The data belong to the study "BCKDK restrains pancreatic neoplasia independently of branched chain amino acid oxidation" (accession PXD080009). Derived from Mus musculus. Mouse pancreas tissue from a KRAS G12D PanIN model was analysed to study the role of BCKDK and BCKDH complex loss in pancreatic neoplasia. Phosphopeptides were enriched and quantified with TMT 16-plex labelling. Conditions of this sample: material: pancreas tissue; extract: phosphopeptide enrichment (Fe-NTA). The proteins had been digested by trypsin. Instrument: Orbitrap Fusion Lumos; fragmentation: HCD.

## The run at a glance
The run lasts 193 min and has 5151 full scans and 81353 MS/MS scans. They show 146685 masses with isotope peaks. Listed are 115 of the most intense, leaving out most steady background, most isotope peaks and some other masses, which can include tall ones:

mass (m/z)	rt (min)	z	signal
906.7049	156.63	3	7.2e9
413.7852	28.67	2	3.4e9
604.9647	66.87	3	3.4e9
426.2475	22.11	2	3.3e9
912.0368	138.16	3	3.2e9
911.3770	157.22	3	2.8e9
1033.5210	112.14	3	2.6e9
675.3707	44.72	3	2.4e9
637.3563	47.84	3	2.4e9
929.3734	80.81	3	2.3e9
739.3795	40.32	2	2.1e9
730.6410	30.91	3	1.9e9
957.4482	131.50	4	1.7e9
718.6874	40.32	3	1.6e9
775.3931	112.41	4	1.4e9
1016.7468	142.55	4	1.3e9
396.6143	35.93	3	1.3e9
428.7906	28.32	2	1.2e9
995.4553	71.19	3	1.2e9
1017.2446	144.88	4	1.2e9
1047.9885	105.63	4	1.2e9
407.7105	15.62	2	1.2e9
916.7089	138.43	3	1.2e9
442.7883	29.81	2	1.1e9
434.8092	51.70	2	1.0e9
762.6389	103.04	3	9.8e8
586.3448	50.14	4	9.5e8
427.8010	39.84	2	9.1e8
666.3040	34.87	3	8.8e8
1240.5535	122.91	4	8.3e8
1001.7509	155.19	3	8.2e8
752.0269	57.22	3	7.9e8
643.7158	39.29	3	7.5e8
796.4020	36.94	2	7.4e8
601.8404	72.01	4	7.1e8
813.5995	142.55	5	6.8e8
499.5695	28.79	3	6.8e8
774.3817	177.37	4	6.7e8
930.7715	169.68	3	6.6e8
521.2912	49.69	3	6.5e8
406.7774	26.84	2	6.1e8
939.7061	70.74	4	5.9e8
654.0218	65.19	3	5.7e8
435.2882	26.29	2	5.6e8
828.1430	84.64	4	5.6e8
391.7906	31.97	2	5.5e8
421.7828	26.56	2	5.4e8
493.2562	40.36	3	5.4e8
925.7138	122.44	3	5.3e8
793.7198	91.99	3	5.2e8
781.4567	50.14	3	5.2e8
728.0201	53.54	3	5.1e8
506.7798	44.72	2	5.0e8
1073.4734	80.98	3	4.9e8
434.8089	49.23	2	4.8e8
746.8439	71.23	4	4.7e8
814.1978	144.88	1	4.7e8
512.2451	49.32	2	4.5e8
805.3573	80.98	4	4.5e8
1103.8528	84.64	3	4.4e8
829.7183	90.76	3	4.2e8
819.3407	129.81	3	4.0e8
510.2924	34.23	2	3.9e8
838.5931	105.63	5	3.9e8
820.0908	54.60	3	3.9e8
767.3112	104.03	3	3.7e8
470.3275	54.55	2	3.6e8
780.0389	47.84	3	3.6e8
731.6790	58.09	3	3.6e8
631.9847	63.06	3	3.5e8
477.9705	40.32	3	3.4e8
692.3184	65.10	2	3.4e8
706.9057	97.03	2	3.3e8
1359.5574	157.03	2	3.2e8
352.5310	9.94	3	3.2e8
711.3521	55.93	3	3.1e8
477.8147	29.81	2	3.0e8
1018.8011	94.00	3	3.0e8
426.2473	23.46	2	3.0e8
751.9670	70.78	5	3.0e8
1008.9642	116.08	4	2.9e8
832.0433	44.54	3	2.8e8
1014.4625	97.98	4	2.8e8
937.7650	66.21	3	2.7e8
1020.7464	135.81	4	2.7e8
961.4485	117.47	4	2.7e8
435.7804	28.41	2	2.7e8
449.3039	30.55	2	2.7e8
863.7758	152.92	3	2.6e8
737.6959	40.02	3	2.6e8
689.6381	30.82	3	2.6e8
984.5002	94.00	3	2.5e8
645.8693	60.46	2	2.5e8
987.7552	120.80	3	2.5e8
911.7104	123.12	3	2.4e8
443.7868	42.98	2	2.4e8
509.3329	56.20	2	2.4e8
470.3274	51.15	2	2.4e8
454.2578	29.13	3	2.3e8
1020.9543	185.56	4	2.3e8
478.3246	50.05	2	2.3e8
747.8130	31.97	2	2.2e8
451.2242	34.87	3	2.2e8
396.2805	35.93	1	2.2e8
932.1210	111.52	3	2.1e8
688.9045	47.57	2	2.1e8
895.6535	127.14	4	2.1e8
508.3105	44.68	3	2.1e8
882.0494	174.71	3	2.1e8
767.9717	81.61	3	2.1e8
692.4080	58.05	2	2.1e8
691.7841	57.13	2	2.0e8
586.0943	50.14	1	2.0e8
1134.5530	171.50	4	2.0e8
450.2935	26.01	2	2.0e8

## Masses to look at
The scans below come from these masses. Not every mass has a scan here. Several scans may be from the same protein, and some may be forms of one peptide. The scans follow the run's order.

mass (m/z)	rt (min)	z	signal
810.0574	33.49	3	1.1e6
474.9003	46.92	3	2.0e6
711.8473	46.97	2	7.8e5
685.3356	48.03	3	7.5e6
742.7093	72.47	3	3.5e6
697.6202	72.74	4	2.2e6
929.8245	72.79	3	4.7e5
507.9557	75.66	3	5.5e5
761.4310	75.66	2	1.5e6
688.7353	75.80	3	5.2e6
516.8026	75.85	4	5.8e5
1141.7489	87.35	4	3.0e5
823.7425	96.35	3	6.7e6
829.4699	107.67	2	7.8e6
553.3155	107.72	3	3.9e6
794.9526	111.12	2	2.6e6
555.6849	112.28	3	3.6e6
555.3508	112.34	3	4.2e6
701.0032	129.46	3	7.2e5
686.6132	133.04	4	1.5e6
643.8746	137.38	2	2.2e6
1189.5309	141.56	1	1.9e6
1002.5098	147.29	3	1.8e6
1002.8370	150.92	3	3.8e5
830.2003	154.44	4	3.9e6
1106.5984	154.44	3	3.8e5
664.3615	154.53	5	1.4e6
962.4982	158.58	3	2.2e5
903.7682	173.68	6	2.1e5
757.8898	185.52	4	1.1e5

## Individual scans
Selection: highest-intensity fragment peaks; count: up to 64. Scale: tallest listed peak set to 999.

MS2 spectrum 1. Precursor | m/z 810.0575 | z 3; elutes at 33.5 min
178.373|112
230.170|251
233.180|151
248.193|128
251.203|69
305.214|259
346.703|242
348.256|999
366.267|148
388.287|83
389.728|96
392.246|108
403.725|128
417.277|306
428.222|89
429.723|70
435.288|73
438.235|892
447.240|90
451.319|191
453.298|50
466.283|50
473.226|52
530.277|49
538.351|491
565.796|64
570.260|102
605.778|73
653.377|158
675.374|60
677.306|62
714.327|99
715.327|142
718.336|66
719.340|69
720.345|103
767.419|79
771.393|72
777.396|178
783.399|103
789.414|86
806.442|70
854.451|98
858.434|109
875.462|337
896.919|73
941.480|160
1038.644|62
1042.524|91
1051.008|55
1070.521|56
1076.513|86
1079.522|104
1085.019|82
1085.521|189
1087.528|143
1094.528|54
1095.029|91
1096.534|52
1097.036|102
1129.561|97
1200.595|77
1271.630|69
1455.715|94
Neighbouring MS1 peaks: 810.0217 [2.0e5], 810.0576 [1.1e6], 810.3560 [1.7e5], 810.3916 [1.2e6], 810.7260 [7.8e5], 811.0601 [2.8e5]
Peak labels:
451.319 → y(1)
538.351 → y(2)
653.377 → y(3)
767.419 → y(4)
854.451 → y(5)
941.480 → y(6)
1042.524 → y(7)
1129.561 → y(8)
1200.595 → y(9)
1271.630 → y(10)
1455.715 → y(12)
392.246 → b(1)
346.703 → b(4)++
806.442 → b(5)
403.725 → b(5)++
675.374 → b(4)-NH3
789.414 → b(5)-NH3
875.462 → b(6)-H3PO4
438.235 → b(6)-H3PO4++
530.277 → b(8)-H3PO4++
570.260 → b(8)-H2O++
565.796 → b(9)-H3PO4++
605.778 → b(9)-H2O++
896.919 → b(16)-H3PO4++
777.396 → p-H3PO4+++
305.214 → cleaved tag
Sequence: (tmtpro)-SSGRNS(ph)PSAASTSSNDSK(tmtpro), 98%

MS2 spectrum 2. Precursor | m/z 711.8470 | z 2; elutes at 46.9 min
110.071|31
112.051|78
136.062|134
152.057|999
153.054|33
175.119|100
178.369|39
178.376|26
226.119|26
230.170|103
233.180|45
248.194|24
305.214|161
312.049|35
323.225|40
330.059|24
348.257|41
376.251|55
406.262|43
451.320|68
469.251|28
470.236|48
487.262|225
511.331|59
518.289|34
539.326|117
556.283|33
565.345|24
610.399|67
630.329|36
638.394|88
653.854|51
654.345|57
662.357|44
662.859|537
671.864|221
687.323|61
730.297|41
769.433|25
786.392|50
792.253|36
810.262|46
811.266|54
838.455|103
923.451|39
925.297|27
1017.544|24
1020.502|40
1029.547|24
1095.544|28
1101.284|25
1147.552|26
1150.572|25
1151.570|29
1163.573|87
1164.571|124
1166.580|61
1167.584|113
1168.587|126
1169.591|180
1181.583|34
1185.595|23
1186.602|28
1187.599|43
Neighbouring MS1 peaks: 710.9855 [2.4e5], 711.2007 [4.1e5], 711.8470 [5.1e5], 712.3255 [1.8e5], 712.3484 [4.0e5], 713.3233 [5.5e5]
Peak labels:
175.119 → y(1)
487.262 → y(4)
539.326 → b(2)
638.394 → b(3)
769.433 → b(4)
469.251 → y(4)-H2O
470.236 → y(4)-NH3
556.283 → y(5)-H3PO4
687.323 → y(6)-H3PO4
786.392 → y(7)-H3PO4
923.451 → y(8)-H3PO4
838.455 → b(5)-H3PO4
511.331 → a(2)
610.399 → a(3)
662.859 → p-H3PO4++
110.071 → Imm-H
305.214 → cleaved tag
Sequence: (tmtpro)-PHVMS(ph)PTNR, 99%

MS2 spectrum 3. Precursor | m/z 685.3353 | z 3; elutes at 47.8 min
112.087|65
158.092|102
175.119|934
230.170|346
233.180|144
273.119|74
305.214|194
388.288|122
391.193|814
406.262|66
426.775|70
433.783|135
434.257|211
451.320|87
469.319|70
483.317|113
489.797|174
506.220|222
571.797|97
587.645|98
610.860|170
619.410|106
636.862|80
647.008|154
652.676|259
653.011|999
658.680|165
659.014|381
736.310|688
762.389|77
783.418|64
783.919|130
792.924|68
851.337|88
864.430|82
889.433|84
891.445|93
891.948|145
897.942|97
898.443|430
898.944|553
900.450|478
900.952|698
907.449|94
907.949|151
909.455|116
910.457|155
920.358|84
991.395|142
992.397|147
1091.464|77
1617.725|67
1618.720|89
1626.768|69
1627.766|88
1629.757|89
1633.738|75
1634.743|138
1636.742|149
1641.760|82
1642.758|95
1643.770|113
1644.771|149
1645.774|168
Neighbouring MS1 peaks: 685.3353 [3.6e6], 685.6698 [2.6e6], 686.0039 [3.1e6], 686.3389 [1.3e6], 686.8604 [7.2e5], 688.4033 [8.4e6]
Peak labels:
175.119 → y(1)
391.193 → y(3)
506.220 → y(4)
736.310 → y(6)
851.337 → y(7)
434.257 → b(1)
433.783 → b(2)++
483.317 → b(3)++
158.092 → y(1)-NH3
273.119 → y(2)-NH3
920.358 → y(8)-H3PO4
991.395 → y(9)-H3PO4
610.860 → b(6)-H3PO4++
783.418 → b(9)-H3PO4++
406.262 → a(1)
652.676 → p-H3PO4+++
112.087 → Imm-R-NH3
305.214 → cleaved tag
992.397 → y(9)-H3PO4 isotope
Sequence: (tmtpro)-EK(tmtpro)VAS(ph)DTEDTDR, 99%

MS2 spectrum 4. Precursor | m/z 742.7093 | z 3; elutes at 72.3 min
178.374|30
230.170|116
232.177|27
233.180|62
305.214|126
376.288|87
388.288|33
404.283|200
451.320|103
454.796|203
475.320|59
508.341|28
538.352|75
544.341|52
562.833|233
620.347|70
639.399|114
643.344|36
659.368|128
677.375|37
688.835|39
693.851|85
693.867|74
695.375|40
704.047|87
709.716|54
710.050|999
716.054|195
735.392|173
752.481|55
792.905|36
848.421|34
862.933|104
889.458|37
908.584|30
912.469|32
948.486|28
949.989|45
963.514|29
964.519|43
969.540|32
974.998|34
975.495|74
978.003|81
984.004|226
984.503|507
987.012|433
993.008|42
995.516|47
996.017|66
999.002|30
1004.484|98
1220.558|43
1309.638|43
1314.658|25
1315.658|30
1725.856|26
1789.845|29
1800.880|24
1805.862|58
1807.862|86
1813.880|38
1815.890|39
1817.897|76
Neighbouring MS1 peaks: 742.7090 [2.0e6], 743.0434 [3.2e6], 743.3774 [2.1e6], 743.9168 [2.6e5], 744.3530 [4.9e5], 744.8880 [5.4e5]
Peak labels:
451.320 → y(1)
538.352 → y(2)
639.399 → y(3)
752.481 → y(4)
908.584 → y(5)
454.796 → y(5)++
562.833 → y(7)++
620.347 → y(8)++
735.392 → y(10)++
792.905 → y(11)++
404.283 → b(1)
475.320 → b(2)
862.933 → y(13)-H3PO4++
544.341 → b(3)-H3PO4
659.368 → b(4)-H3PO4
889.458 → b(6)-H3PO4
1004.484 → b(7)-H3PO4
1220.558 → b(9)-H3PO4
688.835 → b(10)-H3PO4++
376.288 → a(1)
710.050 → p-H3PO4+++
305.214 → cleaved tag
Sequence: (tmtpro)-VAS(ph)DTEDTDRITSK(tmtpro), 99%

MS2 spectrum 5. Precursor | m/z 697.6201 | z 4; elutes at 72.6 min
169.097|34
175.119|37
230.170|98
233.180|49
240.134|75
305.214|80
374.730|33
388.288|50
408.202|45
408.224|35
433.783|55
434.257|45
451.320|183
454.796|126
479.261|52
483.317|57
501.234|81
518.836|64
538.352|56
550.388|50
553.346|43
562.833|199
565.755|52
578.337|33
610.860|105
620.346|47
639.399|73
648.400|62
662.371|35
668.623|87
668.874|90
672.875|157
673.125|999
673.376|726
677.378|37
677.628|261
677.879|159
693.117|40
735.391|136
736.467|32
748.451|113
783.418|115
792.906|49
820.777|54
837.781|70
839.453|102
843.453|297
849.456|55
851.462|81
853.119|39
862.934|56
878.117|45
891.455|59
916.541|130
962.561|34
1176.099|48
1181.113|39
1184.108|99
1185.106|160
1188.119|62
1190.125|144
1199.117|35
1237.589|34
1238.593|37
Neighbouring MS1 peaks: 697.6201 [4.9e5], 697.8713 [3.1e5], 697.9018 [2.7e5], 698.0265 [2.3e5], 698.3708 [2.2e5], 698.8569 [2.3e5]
Relative to scan 4, the neutral mass is about 561.35 Da heavier. Shared peaks include that scan's y(1), y(2), y(3), y(5)++, y(7)++, y(8)++, y(10)++ and y(11)++.
Peak labels:
451.320 → y(1)
538.352 → y(2)
639.399 → y(3)
454.796 → y(5)++
562.833 → y(7)++
620.346 → y(8)++
735.391 → y(10)++
792.906 → y(11)++
434.257 → b(1)
433.783 → b(2)++
483.317 → b(3)++
518.836 → b(4)++
862.934 → y(13)-H3PO4++
553.346 → b(5)-H3PO4++
610.860 → b(6)-H3PO4++
783.418 → b(9)-H3PO4++
891.455 → b(11)-H3PO4++
673.125 → p-H3PO4++++
693.117 → p-H2O++++
305.214 → cleaved tag
673.376 → p-H3PO4++++ isotope
Sequence: (tmtpro)-EK(tmtpro)VAS(ph)DTEDTDRITSK(tmtpro), 99%

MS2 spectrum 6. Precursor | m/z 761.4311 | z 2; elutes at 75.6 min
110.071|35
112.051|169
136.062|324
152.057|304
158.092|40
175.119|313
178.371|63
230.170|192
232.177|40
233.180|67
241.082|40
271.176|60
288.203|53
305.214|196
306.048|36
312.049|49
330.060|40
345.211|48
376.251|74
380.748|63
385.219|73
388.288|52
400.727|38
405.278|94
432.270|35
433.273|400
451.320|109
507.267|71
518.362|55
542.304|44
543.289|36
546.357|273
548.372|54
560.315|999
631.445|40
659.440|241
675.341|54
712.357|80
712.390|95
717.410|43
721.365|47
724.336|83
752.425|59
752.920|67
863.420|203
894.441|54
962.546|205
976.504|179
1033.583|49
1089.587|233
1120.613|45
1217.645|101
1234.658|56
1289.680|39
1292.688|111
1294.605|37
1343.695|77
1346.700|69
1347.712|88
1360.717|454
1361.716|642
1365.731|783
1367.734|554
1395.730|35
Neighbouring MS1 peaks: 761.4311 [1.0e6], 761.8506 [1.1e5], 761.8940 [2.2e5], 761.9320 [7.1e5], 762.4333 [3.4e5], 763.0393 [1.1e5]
Peak labels:
175.119 → y(1)
288.203 → y(2)
560.315 → y(5)
675.341 → y(6)
863.420 → y(8)
976.504 → y(9)
1089.587 → y(10)
433.273 → b(1)
546.357 → b(2)
659.440 → b(3)
962.546 → b(6)
1033.583 → b(7)
1120.613 → b(8)
1234.658 → b(9)
158.092 → y(1)-NH3
271.176 → y(2)-NH3
385.219 → y(3)-NH3
542.304 → y(5)-H2O
543.289 → y(5)-NH3
405.278 → a(1)
518.362 → a(2)
631.445 → a(3)
752.425 → p-H2O++
752.920 → p-NH3++
305.214 → cleaved tag
Sequence: (tmtpro)-QLITSDASNIR, 99%

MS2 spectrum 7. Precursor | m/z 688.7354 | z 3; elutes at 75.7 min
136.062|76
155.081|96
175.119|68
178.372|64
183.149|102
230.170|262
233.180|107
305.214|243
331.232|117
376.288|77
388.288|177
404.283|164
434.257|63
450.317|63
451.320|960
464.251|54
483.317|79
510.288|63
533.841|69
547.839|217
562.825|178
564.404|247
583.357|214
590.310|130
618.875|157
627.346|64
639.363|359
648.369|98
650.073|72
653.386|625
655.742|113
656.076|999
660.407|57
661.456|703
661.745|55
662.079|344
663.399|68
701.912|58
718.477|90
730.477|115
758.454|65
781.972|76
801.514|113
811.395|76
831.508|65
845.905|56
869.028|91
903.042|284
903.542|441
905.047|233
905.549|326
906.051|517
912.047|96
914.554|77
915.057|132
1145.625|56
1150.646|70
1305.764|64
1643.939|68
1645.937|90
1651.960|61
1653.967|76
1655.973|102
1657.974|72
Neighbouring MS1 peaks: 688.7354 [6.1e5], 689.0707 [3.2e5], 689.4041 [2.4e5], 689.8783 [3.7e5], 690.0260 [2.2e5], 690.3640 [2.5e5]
Peak labels:
451.320 → y(1)
564.404 → y(2)
661.456 → y(3)
331.232 → y(3)++
404.283 → b(1)
483.317 → b(3)++
547.839 → b(4)++
583.357 → b(5)++
618.875 → b(6)++
730.477 → y(4)-H3PO4
801.514 → y(5)-H3PO4
781.972 → y(9)-H3PO4++
1305.764 → b(7)-H3PO4
653.386 → b(7)-H3PO4++
701.912 → b(8)-H3PO4++
758.454 → b(9)-H3PO4++
376.288 → a(1)
656.076 → p-H3PO4+++
305.214 → cleaved tag
Sequence: (tmtpro)-VK(tmtpro)EEAAS(ph)PLK(tmtpro), 99%

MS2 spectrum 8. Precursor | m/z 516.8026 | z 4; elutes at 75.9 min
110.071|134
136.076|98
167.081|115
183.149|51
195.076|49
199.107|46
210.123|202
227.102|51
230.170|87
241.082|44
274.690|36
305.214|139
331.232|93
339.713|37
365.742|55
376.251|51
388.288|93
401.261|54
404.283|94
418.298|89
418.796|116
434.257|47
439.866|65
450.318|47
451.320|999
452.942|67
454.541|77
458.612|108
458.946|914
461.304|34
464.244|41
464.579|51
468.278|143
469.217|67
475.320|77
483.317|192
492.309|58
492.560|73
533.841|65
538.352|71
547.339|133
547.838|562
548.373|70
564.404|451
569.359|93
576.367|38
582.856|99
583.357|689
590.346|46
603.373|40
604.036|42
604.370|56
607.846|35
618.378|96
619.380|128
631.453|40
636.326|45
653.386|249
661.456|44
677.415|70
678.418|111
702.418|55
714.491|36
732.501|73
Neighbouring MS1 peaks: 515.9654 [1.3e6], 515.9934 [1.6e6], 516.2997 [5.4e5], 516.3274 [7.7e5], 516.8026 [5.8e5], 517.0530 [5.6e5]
Same neutral mass as scan 7, in a different charge state and at about the same time. Recurring here: scan 7's b(1), b(3)++, b(4)++, b(5)++, y(1), y(2), y(3) and y(3)++.
Peak labels:
451.320 → y(1)
564.404 → y(2)
661.456 → y(3)
331.232 → y(3)++
404.283 → b(1)
418.796 → b(2)++
483.317 → b(3)++
547.838 → b(4)++
583.357 → b(5)++
365.742 → y(4)-H3PO4++
401.261 → y(5)-H3PO4++
653.386 → b(7)-H3PO4++
492.309 → p-H3PO4++++
305.214 → cleaved tag
492.560 → p-H3PO4++++ isotope
Sequence: (tmtpro)-VK(tmtpro)EEAAS(ph)PLK(tmtpro), 99%

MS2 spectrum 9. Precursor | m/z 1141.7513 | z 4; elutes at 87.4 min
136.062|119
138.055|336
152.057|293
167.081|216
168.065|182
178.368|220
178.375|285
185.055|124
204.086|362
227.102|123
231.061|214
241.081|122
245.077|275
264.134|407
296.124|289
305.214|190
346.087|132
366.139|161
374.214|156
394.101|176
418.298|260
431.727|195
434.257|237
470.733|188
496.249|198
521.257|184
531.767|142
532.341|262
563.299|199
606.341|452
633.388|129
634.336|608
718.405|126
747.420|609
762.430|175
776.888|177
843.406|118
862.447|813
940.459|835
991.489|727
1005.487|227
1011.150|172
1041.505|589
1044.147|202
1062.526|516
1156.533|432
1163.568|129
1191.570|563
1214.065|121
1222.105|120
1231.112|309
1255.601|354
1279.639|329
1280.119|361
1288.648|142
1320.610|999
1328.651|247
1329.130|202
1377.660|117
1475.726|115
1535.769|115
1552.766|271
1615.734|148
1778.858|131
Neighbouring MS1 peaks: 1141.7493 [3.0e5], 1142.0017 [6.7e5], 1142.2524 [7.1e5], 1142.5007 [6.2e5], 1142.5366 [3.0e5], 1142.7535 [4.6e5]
Peak labels:
843.406 → y(8)
940.459 → y(9)
470.733 → y(9)++
1041.505 → y(10)
521.257 → y(10)++
1156.533 → y(11)
1255.601 → y(12)
1552.766 → y(15)
776.888 → y(15)++
1778.858 → y(17)
434.257 → b(1)
563.299 → b(2)
634.336 → b(3)
747.420 → b(4)
862.447 → b(5)
991.489 → b(6)
1062.526 → b(7)
1191.570 → b(8)
1320.610 → b(9)
1615.734 → b(12)-H3PO4
606.341 → a(3)
1163.568 → a(8)
227.102 → internal EP
245.077 → internal DE
394.101 → internal PES(ph)
305.214 → cleaved tag
Sequence: (tmtpro)-EEALDEAEEPES(ph)PPPPPRS(ph)PS(ph)PEPTVVDTPSHASQSAR, 90%

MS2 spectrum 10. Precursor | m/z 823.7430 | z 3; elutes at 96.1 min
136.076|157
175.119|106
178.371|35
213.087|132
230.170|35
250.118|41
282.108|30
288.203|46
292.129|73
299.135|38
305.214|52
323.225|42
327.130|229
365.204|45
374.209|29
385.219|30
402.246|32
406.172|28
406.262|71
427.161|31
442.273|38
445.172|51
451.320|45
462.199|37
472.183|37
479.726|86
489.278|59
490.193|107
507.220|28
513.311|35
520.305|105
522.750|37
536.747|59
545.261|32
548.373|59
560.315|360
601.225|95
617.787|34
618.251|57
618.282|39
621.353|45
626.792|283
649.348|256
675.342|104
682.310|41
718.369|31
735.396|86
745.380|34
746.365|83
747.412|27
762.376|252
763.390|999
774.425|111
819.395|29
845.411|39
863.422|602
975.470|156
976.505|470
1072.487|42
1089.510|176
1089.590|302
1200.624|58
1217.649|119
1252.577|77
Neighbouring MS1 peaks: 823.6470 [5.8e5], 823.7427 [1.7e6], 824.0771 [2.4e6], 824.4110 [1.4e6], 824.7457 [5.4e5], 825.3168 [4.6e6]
Compared with scan 6, the neutral mass is about 947.36 Da heavier. Shared peaks include that scan's y(1), y(2), y(5), y(6), y(8), y(9) and y(10).
Peak labels:
175.119 → y(1)
288.203 → y(2)
402.246 → y(3)
489.278 → y(4)
560.315 → y(5)
675.342 → y(6)
762.376 → y(7)
863.422 → y(8)
976.505 → y(9)
1089.590 → y(10)
1217.649 → y(11)
406.262 → b(1)
520.305 → b(2)
649.348 → b(3)
763.390 → b(4)
975.470 → b(6)
1089.510 → b(7)
1252.577 → b(8)
385.219 → y(3)-NH3
845.411 → y(8)-H2O
1200.624 → y(11)-NH3
745.380 → b(4)-H2O
746.365 → b(4)-NH3
1072.487 → b(7)-NH3
621.353 → a(3)
735.396 → a(4)
213.087 → internal PD
292.129 → internal YQ
327.130 → internal NPD
406.172 → internal NYQ
490.193 → internal PDNY
618.251 → internal PDNYQ
136.076 → Imm-Y
305.214 → cleaved tag
Sequence: (tmtpro)-TNENPDNYQLITSDASNIR, 99%

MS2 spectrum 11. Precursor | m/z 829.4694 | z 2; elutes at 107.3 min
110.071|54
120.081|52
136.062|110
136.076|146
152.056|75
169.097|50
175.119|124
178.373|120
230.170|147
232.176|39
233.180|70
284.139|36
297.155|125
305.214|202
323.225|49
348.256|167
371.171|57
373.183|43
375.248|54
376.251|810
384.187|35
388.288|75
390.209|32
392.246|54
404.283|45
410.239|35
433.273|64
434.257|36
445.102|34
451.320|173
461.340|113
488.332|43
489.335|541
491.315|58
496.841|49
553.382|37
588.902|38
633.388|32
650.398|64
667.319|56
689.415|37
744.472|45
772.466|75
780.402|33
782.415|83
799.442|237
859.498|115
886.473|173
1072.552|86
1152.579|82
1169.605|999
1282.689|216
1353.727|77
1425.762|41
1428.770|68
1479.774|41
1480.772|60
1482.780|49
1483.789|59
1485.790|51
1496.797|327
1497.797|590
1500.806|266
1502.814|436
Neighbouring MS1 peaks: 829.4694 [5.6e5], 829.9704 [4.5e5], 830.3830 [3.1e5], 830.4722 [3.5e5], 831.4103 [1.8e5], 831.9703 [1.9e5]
Peak labels:
175.119 → y(1)
390.209 → y(3)
799.442 → y(7)
886.473 → y(8)
1072.552 → y(9)
1169.605 → y(10)
1282.689 → y(11)
376.251 → b(1)
489.335 → b(2)
772.466 → b(4)
859.498 → b(5)
373.183 → y(3)-NH3
782.415 → y(7)-NH3
1152.579 → y(10)-NH3
348.256 → a(1)
461.340 → a(2)
744.472 → a(4)
169.097 → internal PA
284.139 → internal PW
297.155 → internal PAQ
371.171 → internal PWS
384.187 → internal SPAQ
410.239 → internal PAQI
667.319 → internal PWSPAQ
305.214 → cleaved tag
Sequence: (tmtpro)-ALPWSPAQINTR, 99%

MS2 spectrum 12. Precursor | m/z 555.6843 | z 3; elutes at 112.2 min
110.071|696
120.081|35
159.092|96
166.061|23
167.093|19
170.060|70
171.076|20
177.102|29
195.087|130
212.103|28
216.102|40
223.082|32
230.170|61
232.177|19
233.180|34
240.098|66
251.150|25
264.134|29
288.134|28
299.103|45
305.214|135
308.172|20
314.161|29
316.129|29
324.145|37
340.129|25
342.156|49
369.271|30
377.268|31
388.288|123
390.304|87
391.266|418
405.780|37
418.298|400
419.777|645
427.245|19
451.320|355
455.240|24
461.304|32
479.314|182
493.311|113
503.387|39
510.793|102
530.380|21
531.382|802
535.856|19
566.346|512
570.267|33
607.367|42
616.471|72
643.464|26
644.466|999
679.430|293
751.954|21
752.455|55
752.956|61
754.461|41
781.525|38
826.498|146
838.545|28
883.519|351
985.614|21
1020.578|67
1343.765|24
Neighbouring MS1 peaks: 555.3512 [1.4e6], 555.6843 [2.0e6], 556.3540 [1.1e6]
Peak labels:
451.320 → y(1)
566.346 → y(2)
679.430 → y(3)
826.498 → y(4)
883.519 → y(5)
1020.578 → y(6)
510.793 → y(6)++
418.298 → b(1)
531.382 → b(2)
644.466 → b(3)
781.525 → b(4)
391.266 → b(4)++
838.545 → b(5)
419.777 → b(5)++
985.614 → b(6)
493.311 → b(6)++
607.367 → b(8)++
390.304 → a(1)
503.387 → a(2)
616.471 → a(3)
167.093 → internal HG-CO
195.087 → internal HG
251.150 → internal IH
308.172 → internal IHG
342.156 → internal HGF
455.240 → internal IHGF
110.071 → Imm-H
120.081 → Imm-F
305.214 → cleaved tag
Sequence: (tmtpro)-IIIHGFIDK(tmtpro) via the M+1 peak, 99%

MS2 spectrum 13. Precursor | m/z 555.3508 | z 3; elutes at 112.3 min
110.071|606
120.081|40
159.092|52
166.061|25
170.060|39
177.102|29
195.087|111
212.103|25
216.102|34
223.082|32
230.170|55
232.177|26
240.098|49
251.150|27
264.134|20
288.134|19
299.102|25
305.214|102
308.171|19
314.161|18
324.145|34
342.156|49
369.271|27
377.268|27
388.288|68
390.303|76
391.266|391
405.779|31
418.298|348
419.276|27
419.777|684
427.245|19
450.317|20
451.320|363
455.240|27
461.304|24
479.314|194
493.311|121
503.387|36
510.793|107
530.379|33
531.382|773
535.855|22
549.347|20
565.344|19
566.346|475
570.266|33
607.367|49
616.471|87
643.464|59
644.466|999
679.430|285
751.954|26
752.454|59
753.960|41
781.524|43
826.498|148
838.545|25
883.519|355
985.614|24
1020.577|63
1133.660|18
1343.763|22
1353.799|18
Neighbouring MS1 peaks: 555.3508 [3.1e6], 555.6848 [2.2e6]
Peak labels:
451.320 → y(1)
566.346 → y(2)
679.430 → y(3)
826.498 → y(4)
883.519 → y(5)
1020.577 → y(6)
510.793 → y(6)++
1133.660 → y(7)
418.298 → b(1)
531.382 → b(2)
644.466 → b(3)
781.524 → b(4)
391.266 → b(4)++
838.545 → b(5)
419.777 → b(5)++
985.614 → b(6)
493.311 → b(6)++
607.367 → b(8)++
390.303 → a(1)
503.387 → a(2)
616.471 → a(3)
549.347 → p-H2O+++
195.087 → internal HG
251.150 → internal IH
308.171 → internal IHG
342.156 → internal HGF
455.240 → internal IHGF
110.071 → Imm-H
120.081 → Imm-F
305.214 → cleaved tag
Sequence: (tmtpro)-IIIHGFIDK(tmtpro), 99%

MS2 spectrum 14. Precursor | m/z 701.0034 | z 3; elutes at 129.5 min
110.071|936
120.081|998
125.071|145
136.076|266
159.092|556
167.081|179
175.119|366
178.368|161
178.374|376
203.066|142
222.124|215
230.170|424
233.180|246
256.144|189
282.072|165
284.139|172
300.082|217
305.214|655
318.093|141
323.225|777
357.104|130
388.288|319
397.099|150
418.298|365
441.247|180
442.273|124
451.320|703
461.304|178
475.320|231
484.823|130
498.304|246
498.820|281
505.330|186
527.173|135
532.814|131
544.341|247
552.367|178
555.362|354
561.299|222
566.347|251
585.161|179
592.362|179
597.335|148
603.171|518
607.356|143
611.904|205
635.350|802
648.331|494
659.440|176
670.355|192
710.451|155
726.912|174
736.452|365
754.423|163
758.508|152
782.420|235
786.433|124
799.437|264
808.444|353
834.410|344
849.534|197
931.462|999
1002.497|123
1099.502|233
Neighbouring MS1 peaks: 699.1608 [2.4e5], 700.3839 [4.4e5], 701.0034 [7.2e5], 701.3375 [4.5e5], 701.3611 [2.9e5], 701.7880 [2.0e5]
Peak labels:
175.119 → y(1)
561.299 → y(5)
648.331 → y(6)
834.410 → y(7)
931.462 → y(8)
1002.497 → y(9)
418.298 → b(1)
475.320 → b(2)
635.350 → b(3)
782.420 → b(4)
1099.502 → b(7)
607.356 → a(3)
754.423 → a(4)
300.082 → internal SDD-H2O
318.093 → internal SDD
120.081 → Imm-F
159.092 → Imm-W
305.214 → cleaved tag
Sequence: (tmtpro)-LGC(cam)FSDDAPWSGTLDR, 99%

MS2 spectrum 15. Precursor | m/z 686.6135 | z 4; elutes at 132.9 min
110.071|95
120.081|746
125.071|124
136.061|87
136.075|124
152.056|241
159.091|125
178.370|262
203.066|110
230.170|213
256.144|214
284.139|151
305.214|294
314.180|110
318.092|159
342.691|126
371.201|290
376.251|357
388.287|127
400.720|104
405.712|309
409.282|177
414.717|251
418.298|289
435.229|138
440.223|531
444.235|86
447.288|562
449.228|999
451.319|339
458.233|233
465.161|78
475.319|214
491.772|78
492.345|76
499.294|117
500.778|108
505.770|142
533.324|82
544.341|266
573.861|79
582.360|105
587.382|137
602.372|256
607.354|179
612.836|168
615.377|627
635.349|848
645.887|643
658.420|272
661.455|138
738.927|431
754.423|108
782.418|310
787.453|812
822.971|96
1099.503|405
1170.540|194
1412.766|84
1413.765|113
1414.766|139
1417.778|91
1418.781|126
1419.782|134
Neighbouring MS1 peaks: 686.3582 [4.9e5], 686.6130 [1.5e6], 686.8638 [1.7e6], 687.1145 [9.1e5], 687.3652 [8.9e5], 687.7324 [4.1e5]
Against scan 14, this peptide measures about 642.44 Da heavier. The peaks in common include scan 14's b(1), b(2), b(3), b(4) and b(7).
Peak labels:
451.319 → y(1)
661.455 → y(3)
409.282 → y(4)++
573.861 → y(7)++
602.372 → y(8)++
645.887 → y(9)++
738.927 → y(10)++
787.453 → y(11)++
822.971 → y(12)++
418.298 → b(1)
475.319 → b(2)
635.349 → b(3)
782.418 → b(4)
1099.503 → b(7)
1170.540 → b(8)
607.354 → a(3)
754.423 → a(4)
203.066 → internal SD
256.144 → internal PW-CO
284.139 → internal PW
318.092 → internal SDD
465.161 → internal FSDD
120.081 → Imm-F
159.091 → Imm-W
305.214 → cleaved tag
Sequence: (tmtpro)-LGC(cam)FSDDAPWSGTLDRPLK(tmtpro), 99%

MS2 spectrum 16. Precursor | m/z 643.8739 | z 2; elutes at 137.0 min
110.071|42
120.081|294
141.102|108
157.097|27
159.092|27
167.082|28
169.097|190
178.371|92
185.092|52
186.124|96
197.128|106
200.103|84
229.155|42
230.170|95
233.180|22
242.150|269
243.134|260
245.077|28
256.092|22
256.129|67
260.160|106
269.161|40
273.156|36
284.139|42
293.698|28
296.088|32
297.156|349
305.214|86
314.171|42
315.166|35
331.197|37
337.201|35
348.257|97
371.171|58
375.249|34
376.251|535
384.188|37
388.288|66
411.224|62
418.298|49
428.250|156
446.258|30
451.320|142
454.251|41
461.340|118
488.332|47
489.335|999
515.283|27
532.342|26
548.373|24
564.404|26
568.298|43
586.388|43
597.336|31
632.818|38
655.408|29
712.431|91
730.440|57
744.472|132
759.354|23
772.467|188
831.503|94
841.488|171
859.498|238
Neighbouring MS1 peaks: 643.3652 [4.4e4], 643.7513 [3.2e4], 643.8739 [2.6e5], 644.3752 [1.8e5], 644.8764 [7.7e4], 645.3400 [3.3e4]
Relative to scan 11, the neutral mass is about 371.19 Da lighter. Recurring here: that scan's b(1), b(2), b(4) and b(5). Moved by the same mass: that scan's y(7) to 428.250 (y(4) here), y(8) to 515.283 (y(5) here).
Peak labels:
260.160 → y(2)
331.197 → y(3)
428.250 → y(4)
515.283 → y(5)
376.251 → b(1)
489.335 → b(2)
586.388 → b(3)
772.467 → b(4)
859.498 → b(5)
242.150 → y(2)-H2O
243.134 → y(2)-NH3
314.171 → y(3)-NH3
411.224 → y(4)-NH3
841.488 → b(5)-H2O
348.257 → a(1)
461.340 → a(2)
744.472 → a(4)
831.503 → a(5)
141.102 → internal PA-CO
157.097 → internal SP-CO
167.082 → internal SP-H2O
169.097 → internal PA
185.092 → internal SP
200.103 → internal AQ
256.129 → internal SPA
284.139 → internal PW
297.156 → internal PAQ
371.171 → internal PWS
384.188 → internal SPAQ
159.092 → Imm-W
305.214 → cleaved tag
Sequence: (tmtpro)-ALPWSPAQI, 99%

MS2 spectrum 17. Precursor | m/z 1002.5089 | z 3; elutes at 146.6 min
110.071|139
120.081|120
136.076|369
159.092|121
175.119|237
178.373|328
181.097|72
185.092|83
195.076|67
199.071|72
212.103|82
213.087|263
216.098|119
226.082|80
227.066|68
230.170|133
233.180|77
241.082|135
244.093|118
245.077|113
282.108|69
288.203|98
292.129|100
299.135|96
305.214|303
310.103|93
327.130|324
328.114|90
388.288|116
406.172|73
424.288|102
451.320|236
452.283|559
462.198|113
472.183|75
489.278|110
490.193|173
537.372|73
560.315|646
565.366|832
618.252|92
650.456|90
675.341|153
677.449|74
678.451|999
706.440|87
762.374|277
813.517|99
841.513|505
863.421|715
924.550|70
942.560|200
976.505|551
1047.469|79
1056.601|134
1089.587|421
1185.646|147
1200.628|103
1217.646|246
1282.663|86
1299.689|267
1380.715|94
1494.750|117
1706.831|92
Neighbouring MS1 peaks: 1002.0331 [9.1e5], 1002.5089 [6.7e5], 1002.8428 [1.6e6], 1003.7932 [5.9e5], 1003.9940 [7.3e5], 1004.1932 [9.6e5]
Compared with scan 10, the neutral mass is about 536.30 Da heavier. Recurring here: that scan's y(4), y(5), y(6), y(7), y(8), y(9), y(10) and y(11). Shifted by that mass: scan 10's b(1) to 942.560 (b(5) here), b(2) to 1056.601 (b(6) here), b(3) to 1185.646 (b(7) here), b(4) to 1299.689 (b(8) here).
Peak labels:
175.119 → y(1)
288.203 → y(2)
489.278 → y(4)
560.315 → y(5)
675.341 → y(6)
762.374 → y(7)
863.421 → y(8)
976.505 → y(9)
1089.587 → y(10)
1217.646 → y(11)
1380.715 → y(12)
1494.750 → y(13)
1706.831 → y(15)
452.283 → b(1)
565.366 → b(2)
678.451 → b(3)
841.513 → b(4)
942.560 → b(5)
1056.601 → b(6)
1185.646 → b(7)
1299.689 → b(8)
1200.628 → y(11)-NH3
924.550 → b(5)-H2O
1282.663 → b(8)-NH3
424.288 → a(1)
537.372 → a(2)
650.456 → a(3)
813.517 → a(4)
185.092 → internal PD-CO
212.103 → internal NP
213.087 → internal PD
216.098 → internal TN
226.082 → internal NE-H2O
244.093 → internal NE
292.129 → internal YQ
327.130 → internal NPD
406.172 → internal NYQ
490.193 → internal PDNY
618.252 → internal PDNYQ
120.081 → Imm-F
136.076 → Imm-Y
305.214 → cleaved tag
Sequence: (tmtpro)-FLLYTNENPDNYQLITSDASNIR, 99%

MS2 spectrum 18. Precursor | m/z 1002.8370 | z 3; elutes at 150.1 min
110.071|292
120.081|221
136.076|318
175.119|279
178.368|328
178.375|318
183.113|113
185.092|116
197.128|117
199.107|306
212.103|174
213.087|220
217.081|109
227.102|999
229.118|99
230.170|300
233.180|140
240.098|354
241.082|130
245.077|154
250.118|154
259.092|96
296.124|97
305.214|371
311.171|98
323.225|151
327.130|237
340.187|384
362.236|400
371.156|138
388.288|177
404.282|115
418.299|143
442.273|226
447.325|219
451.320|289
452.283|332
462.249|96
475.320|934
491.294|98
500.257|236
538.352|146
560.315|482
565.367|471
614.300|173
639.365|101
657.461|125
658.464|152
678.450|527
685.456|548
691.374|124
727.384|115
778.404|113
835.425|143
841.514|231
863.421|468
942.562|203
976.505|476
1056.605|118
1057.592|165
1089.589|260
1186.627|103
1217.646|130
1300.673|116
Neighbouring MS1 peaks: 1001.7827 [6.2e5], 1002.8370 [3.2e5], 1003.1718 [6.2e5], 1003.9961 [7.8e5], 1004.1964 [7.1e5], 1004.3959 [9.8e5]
Compared with scan 17, this peptide measures about 0.98 Da heavier. Recurring here: scan 17's b(4), b(5), y(1), y(5), y(8), y(9), y(10) and y(11). Moved by the same mass: that scan's b(6) to 1057.592, b(7) to 1186.627, b(8) to 1300.673.
Peak labels:
175.119 → y(1)
560.315 → y(5)
863.421 → y(8)
976.505 → y(9)
1089.589 → y(10)
1217.646 → y(11)
452.283 → b(1)
565.367 → b(2)
678.450 → b(3)
841.514 → b(4)
942.562 → b(5)
1057.592 → b(6)
1186.627 → b(7)
1300.673 → b(8)
327.130 → internal NPD
120.081 → Imm-F
136.076 → Imm-Y
305.214 → cleaved tag
Sequence: (tmtpro)-FLLYTN(deam)ENPDNYQLITSDASNIR, 90%; or (tmtpro)-FLLYTNEN(deam)PDNYQLITSDASNIR, 5%

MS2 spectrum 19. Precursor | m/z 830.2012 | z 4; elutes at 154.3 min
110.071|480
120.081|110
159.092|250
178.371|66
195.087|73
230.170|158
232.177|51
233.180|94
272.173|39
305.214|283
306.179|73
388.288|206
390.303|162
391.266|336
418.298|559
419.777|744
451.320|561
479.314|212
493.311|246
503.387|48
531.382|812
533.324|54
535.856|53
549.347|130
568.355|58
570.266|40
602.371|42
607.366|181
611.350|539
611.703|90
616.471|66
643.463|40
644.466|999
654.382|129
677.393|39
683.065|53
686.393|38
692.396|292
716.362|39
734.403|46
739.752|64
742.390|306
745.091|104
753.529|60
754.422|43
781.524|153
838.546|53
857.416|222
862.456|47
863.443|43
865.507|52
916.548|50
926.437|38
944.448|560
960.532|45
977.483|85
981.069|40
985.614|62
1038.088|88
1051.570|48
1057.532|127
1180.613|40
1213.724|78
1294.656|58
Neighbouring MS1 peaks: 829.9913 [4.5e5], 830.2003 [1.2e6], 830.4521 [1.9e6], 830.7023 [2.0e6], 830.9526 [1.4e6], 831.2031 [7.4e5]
Compared with scan 13, the neutral mass is about 1653.75 Da heavier. The peaks in common include that scan's b(4), b(4)++, b(5), b(5)++, b(6), b(6)++, b(8)++ and y(1).
Peak labels:
451.320 → y(1)
611.350 → y(2)
306.179 → y(2)++
742.390 → y(3)
857.416 → y(4)
944.448 → y(5)
1057.532 → y(6)
418.298 → b(1)
531.382 → b(2)
644.466 → b(3)
781.524 → b(4)
391.266 → b(4)++
838.546 → b(5)
419.777 → b(5)++
985.614 → b(6)
493.311 → b(6)++
1213.724 → b(8)
607.366 → b(8)++
549.347 → b(9)+++
568.355 → b(10)+++
916.548 → b(11)++
981.069 → b(12)++
654.382 → b(12)+++
1038.088 → b(13)++
692.396 → b(13)+++
754.422 → b(14)+++
926.437 → y(5)-H2O
390.303 → a(1)
503.387 → a(2)
616.471 → a(3)
753.529 → a(4)
195.087 → internal HG
734.403 → internal DK(tmtpro)GE
110.071 → Imm-H
120.081 → Imm-F
159.092 → Imm-W
305.214 → cleaved tag
Sequence: (tmtpro)-IIIHGFIDK(tmtpro)GEENWLSDMC(cam)K(tmtpro), 99%

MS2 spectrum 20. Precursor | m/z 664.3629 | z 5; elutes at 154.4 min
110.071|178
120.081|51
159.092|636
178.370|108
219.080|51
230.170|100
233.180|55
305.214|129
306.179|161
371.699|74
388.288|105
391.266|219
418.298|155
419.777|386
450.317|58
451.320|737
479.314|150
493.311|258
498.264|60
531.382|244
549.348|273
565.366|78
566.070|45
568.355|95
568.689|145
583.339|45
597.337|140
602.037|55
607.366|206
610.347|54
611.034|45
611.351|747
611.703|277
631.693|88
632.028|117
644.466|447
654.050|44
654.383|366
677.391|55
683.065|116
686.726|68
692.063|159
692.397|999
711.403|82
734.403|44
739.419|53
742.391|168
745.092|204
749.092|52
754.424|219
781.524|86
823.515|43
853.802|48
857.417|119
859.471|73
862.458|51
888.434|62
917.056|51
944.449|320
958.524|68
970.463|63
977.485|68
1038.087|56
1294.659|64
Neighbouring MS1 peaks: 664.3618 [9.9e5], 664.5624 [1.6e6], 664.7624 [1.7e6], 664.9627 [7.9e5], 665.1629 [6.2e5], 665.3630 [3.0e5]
The same neutral mass as scan 19, at another charge and at about the same time. Recurring here: that scan's b(13)+++, b(14)+++, y(1), y(2), y(2)++, y(3), y(4) and y(5).
Peak labels:
451.320 → y(1)
611.351 → y(2)
306.179 → y(2)++
742.391 → y(3)
371.699 → y(3)++
857.417 → y(4)
944.449 → y(5)
418.298 → b(1)
531.382 → b(2)
644.466 → b(3)
781.524 → b(4)
391.266 → b(4)++
419.777 → b(5)++
493.311 → b(6)++
607.366 → b(8)++
823.515 → b(9)++
549.348 → b(9)+++
568.355 → b(10)+++
654.383 → b(12)+++
1038.087 → b(13)++
692.397 → b(13)+++
754.424 → b(14)+++
859.471 → b(17)+++
734.403 → internal DK(tmtpro)GE
110.071 → Imm-H
120.081 → Imm-F
159.092 → Imm-W
305.214 → cleaved tag
568.689 → b(10)+++ isotope
Sequence: (tmtpro)-IIIHGFIDK(tmtpro)GEENWLSDMC(cam)K(tmtpro), 99%

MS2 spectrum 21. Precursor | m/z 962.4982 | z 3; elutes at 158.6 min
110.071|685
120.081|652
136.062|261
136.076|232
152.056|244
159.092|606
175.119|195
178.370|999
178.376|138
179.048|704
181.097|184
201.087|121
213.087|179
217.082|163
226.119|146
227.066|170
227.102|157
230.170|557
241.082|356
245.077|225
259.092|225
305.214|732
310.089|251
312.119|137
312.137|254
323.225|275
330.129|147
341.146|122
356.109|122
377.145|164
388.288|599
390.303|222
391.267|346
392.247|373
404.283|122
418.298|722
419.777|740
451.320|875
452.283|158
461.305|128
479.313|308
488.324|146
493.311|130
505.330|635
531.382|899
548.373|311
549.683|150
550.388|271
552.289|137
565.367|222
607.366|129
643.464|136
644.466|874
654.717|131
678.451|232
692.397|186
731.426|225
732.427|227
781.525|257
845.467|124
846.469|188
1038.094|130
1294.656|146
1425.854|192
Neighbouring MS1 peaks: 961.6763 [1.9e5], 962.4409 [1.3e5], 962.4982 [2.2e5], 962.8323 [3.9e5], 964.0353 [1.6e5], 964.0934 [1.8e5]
Against scan 19, the neutral mass is about 432.30 Da lighter. Recurring here: that scan's b(2), b(3), b(4), b(4)++, b(5)++, b(6)++, b(8)++ and b(13)++. Shifted by that mass: that scan's y(2) to 179.048 (y(1) here), y(3) to 310.089 (y(2) here).
Peak labels:
179.048 → y(1)
310.089 → y(2)
418.298 → b(1)
531.382 → b(2)
644.466 → b(3)
781.525 → b(4)
391.267 → b(4)++
419.777 → b(5)++
493.311 → b(6)++
607.366 → b(8)++
1038.094 → b(13)++
390.303 → a(1)
110.071 → Imm-H
120.081 → Imm-F
159.092 → Imm-W
305.214 → cleaved tag
Sequence: (tmtpro)-IIIHGFIDK(tmtpro)GEENWLSDMC(cam), 99%

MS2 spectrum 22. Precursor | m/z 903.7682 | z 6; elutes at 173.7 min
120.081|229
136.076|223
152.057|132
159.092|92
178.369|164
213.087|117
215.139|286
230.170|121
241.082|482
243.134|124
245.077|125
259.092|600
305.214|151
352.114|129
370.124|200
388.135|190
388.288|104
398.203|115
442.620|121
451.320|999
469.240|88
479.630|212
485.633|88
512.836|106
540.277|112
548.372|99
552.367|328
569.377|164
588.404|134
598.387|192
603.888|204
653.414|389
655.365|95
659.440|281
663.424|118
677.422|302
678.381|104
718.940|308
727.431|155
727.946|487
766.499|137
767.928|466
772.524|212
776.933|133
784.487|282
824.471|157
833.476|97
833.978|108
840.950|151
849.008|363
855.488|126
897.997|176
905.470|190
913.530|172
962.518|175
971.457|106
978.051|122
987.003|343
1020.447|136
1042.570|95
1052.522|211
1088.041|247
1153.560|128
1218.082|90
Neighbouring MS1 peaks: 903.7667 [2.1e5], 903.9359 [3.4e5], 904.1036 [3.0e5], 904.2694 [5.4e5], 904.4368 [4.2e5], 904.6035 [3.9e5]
Peak labels:
451.320 → y(1)
552.367 → y(2)
653.414 → y(3)
766.499 → y(4)
655.365 → y(8)++
840.950 → y(11)++
905.470 → y(12)++
987.003 → y(13)++
1052.522 → y(14)++
1088.041 → y(15)++
1153.560 → y(16)++
1218.082 → y(17)++
512.836 → b(4)++
569.377 → b(5)++
776.933 → b(8)++
833.476 → b(9)++
897.997 → b(10)++
962.518 → b(11)++
603.888 → b(6)-H3PO4++
677.422 → b(7)-H3PO4++
727.946 → b(8)-H3PO4++
767.928 → b(8)-H2O++
784.487 → b(9)-H3PO4++
824.471 → b(9)-H2O++
849.008 → b(10)-H3PO4++
913.530 → b(11)-H3PO4++
978.051 → b(12)-H3PO4++
1042.570 → b(13)-H3PO4++
215.139 → internal TL
241.082 → internal EE-H2O
243.134 → internal LE
259.092 → internal EE
370.124 → internal EEE-H2O
388.135 → internal EEE
120.081 → Imm-F
136.076 → Imm-Y
305.214 → cleaved tag
833.978 → b(9)++ isotope
Sequence: (tmtpro)-K(tmtpro)ISSLS(ph)FTLEEEEEGVEEEEEMAMYEEELEREEITTK(tmtpro), 95%

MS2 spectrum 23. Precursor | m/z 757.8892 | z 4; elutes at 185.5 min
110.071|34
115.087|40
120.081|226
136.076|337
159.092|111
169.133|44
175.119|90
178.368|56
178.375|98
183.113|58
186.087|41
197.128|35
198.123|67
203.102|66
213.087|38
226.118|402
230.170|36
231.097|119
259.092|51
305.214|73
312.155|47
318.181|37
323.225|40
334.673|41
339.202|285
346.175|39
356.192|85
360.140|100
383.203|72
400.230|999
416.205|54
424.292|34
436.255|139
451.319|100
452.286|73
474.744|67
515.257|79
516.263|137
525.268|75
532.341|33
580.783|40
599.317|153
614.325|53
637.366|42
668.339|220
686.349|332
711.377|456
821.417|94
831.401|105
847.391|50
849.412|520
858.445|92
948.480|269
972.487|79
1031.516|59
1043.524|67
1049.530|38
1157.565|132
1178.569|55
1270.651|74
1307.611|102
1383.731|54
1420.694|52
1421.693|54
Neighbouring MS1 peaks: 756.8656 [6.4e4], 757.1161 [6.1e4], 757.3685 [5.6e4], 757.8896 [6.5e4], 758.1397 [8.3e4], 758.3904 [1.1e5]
Peak labels:
175.119 → y(1)
400.230 → y(3)
515.257 → y(4)
614.325 → y(5)
711.377 → y(6)
356.192 → y(6)++
858.445 → y(7)
972.487 → y(8)
1043.524 → y(9)
1157.565 → y(10)
1270.651 → y(11)
1383.731 → y(12)
436.255 → b(1)
599.317 → b(2)
686.349 → b(3)
849.412 → b(4)
948.480 → b(5)
1049.530 → b(6)
1178.569 → b(7)
1307.611 → b(8)
1420.694 → b(9)
383.203 → y(3)-NH3
668.339 → b(3)-H2O
831.401 → b(4)-H2O
1031.516 → b(6)-H2O
821.417 → a(4)
169.133 → internal PV-CO
186.087 → internal NA
197.128 → internal PV
198.123 → internal PQ-CO
203.102 → internal TE-CO
213.087 → internal DP
226.118 → internal PQ
231.097 → internal TE
259.092 → internal EE
312.155 → internal PVD
339.202 → internal LPQ
360.140 → internal TEE
452.286 → internal LPQL
637.366 → internal PQLINA
120.081 → Imm-F
136.076 → Imm-Y
305.214 → cleaved tag
1421.693 → b(9) isotope
Sequence: (tmtpro)-MYSYVTEELPQLINANFPVDPQR, 99%

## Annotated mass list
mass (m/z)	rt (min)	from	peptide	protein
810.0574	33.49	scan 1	(tmtpro)-SSGRNS(ph)PSAASTSSNDSK(tmtpro)	Rere
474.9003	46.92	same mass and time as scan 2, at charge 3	(tmtpro)-PHVMS(ph)PTNR	Rere
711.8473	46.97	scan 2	(tmtpro)-PHVMS(ph)PTNR	Rere
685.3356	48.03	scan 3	(tmtpro)-EK(tmtpro)VAS(ph)DTEDTDR	Rere
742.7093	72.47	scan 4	(tmtpro)-VAS(ph)DTEDTDRITSK(tmtpro)	Rere
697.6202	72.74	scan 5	(tmtpro)-EK(tmtpro)VAS(ph)DTEDTDRITSK(tmtpro)	Rere
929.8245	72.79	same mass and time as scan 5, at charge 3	(tmtpro)-EK(tmtpro)VAS(ph)DTEDTDRITSK(tmtpro)	Rere
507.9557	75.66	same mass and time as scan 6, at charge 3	(tmtpro)-QLITSDASNIR	Pnlip
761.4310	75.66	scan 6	(tmtpro)-QLITSDASNIR	Pnlip
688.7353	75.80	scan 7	(tmtpro)-VK(tmtpro)EEAAS(ph)PLK(tmtpro)	Rere
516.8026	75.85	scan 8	(tmtpro)-VK(tmtpro)EEAAS(ph)PLK(tmtpro)	Rere
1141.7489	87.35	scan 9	(tmtpro)-EEALDEAEEPES(ph)PPPPPRS(ph)PS(ph)PEPTVVDTPSHASQSAR	Rere
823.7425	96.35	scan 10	(tmtpro)-TNENPDNYQLITSDASNIR	Pnlip
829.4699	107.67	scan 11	(tmtpro)-ALPWSPAQINTR	Pnlip
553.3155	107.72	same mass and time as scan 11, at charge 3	(tmtpro)-ALPWSPAQINTR	Pnlip
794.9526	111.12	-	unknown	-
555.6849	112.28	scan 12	(tmtpro)-IIIHGFIDK(tmtpro) via the M+1 peak	Pnlip
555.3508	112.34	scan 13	(tmtpro)-IIIHGFIDK(tmtpro)	Pnlip
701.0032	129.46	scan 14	(tmtpro)-LGC(cam)FSDDAPWSGTLDR	Pnlip
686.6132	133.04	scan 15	(tmtpro)-LGC(cam)FSDDAPWSGTLDRPLK(tmtpro)	Pnlip
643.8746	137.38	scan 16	(tmtpro)-ALPWSPAQI	Pnlip
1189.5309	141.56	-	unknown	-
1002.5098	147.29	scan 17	(tmtpro)-FLLYTNENPDNYQLITSDASNIR	Pnlip
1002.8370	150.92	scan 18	(tmtpro)-FLLYTN(deam)ENPDNYQLITSDASNIR (site uncertain)	Pnlip
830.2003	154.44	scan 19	(tmtpro)-IIIHGFIDK(tmtpro)GEENWLSDMC(cam)K(tmtpro)	Pnlip
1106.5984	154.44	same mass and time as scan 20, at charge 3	(tmtpro)-IIIHGFIDK(tmtpro)GEENWLSDMC(cam)K(tmtpro)	Pnlip
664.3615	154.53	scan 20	(tmtpro)-IIIHGFIDK(tmtpro)GEENWLSDMC(cam)K(tmtpro)	Pnlip
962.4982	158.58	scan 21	(tmtpro)-IIIHGFIDK(tmtpro)GEENWLSDMC(cam)	Pnlip
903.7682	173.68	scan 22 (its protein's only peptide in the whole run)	(tmtpro)-K(tmtpro)ISSLS(ph)FTLEEEEEGVEEEEEMAMYEEELEREEITTK(tmtpro)	Fam50a (rests on one peptide)
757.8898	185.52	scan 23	(tmtpro)-MYSYVTEELPQLINANFPVDPQR	Esd

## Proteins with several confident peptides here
- Scans 1, 2, 3, 4, 5, 7, 8 and 9: 7 peptides of Arginine-glutamic acid dipeptide repeats protein (Rere, Q80TZ9). These scans cover residues 608-625, 636-645, 652-667, 1087-1124 and 1254-1262 of its 1558 residues.
- Scans 6, 10, 11, 12, 13, 14, 15, 16, 17, 18, 19, 20 and 21: 10 peptides of Pancreatic triacylglycerol lipase (Pnlip, Q6P8U6). These scans cover residues 24-77 and 89-108 of its 465 residues.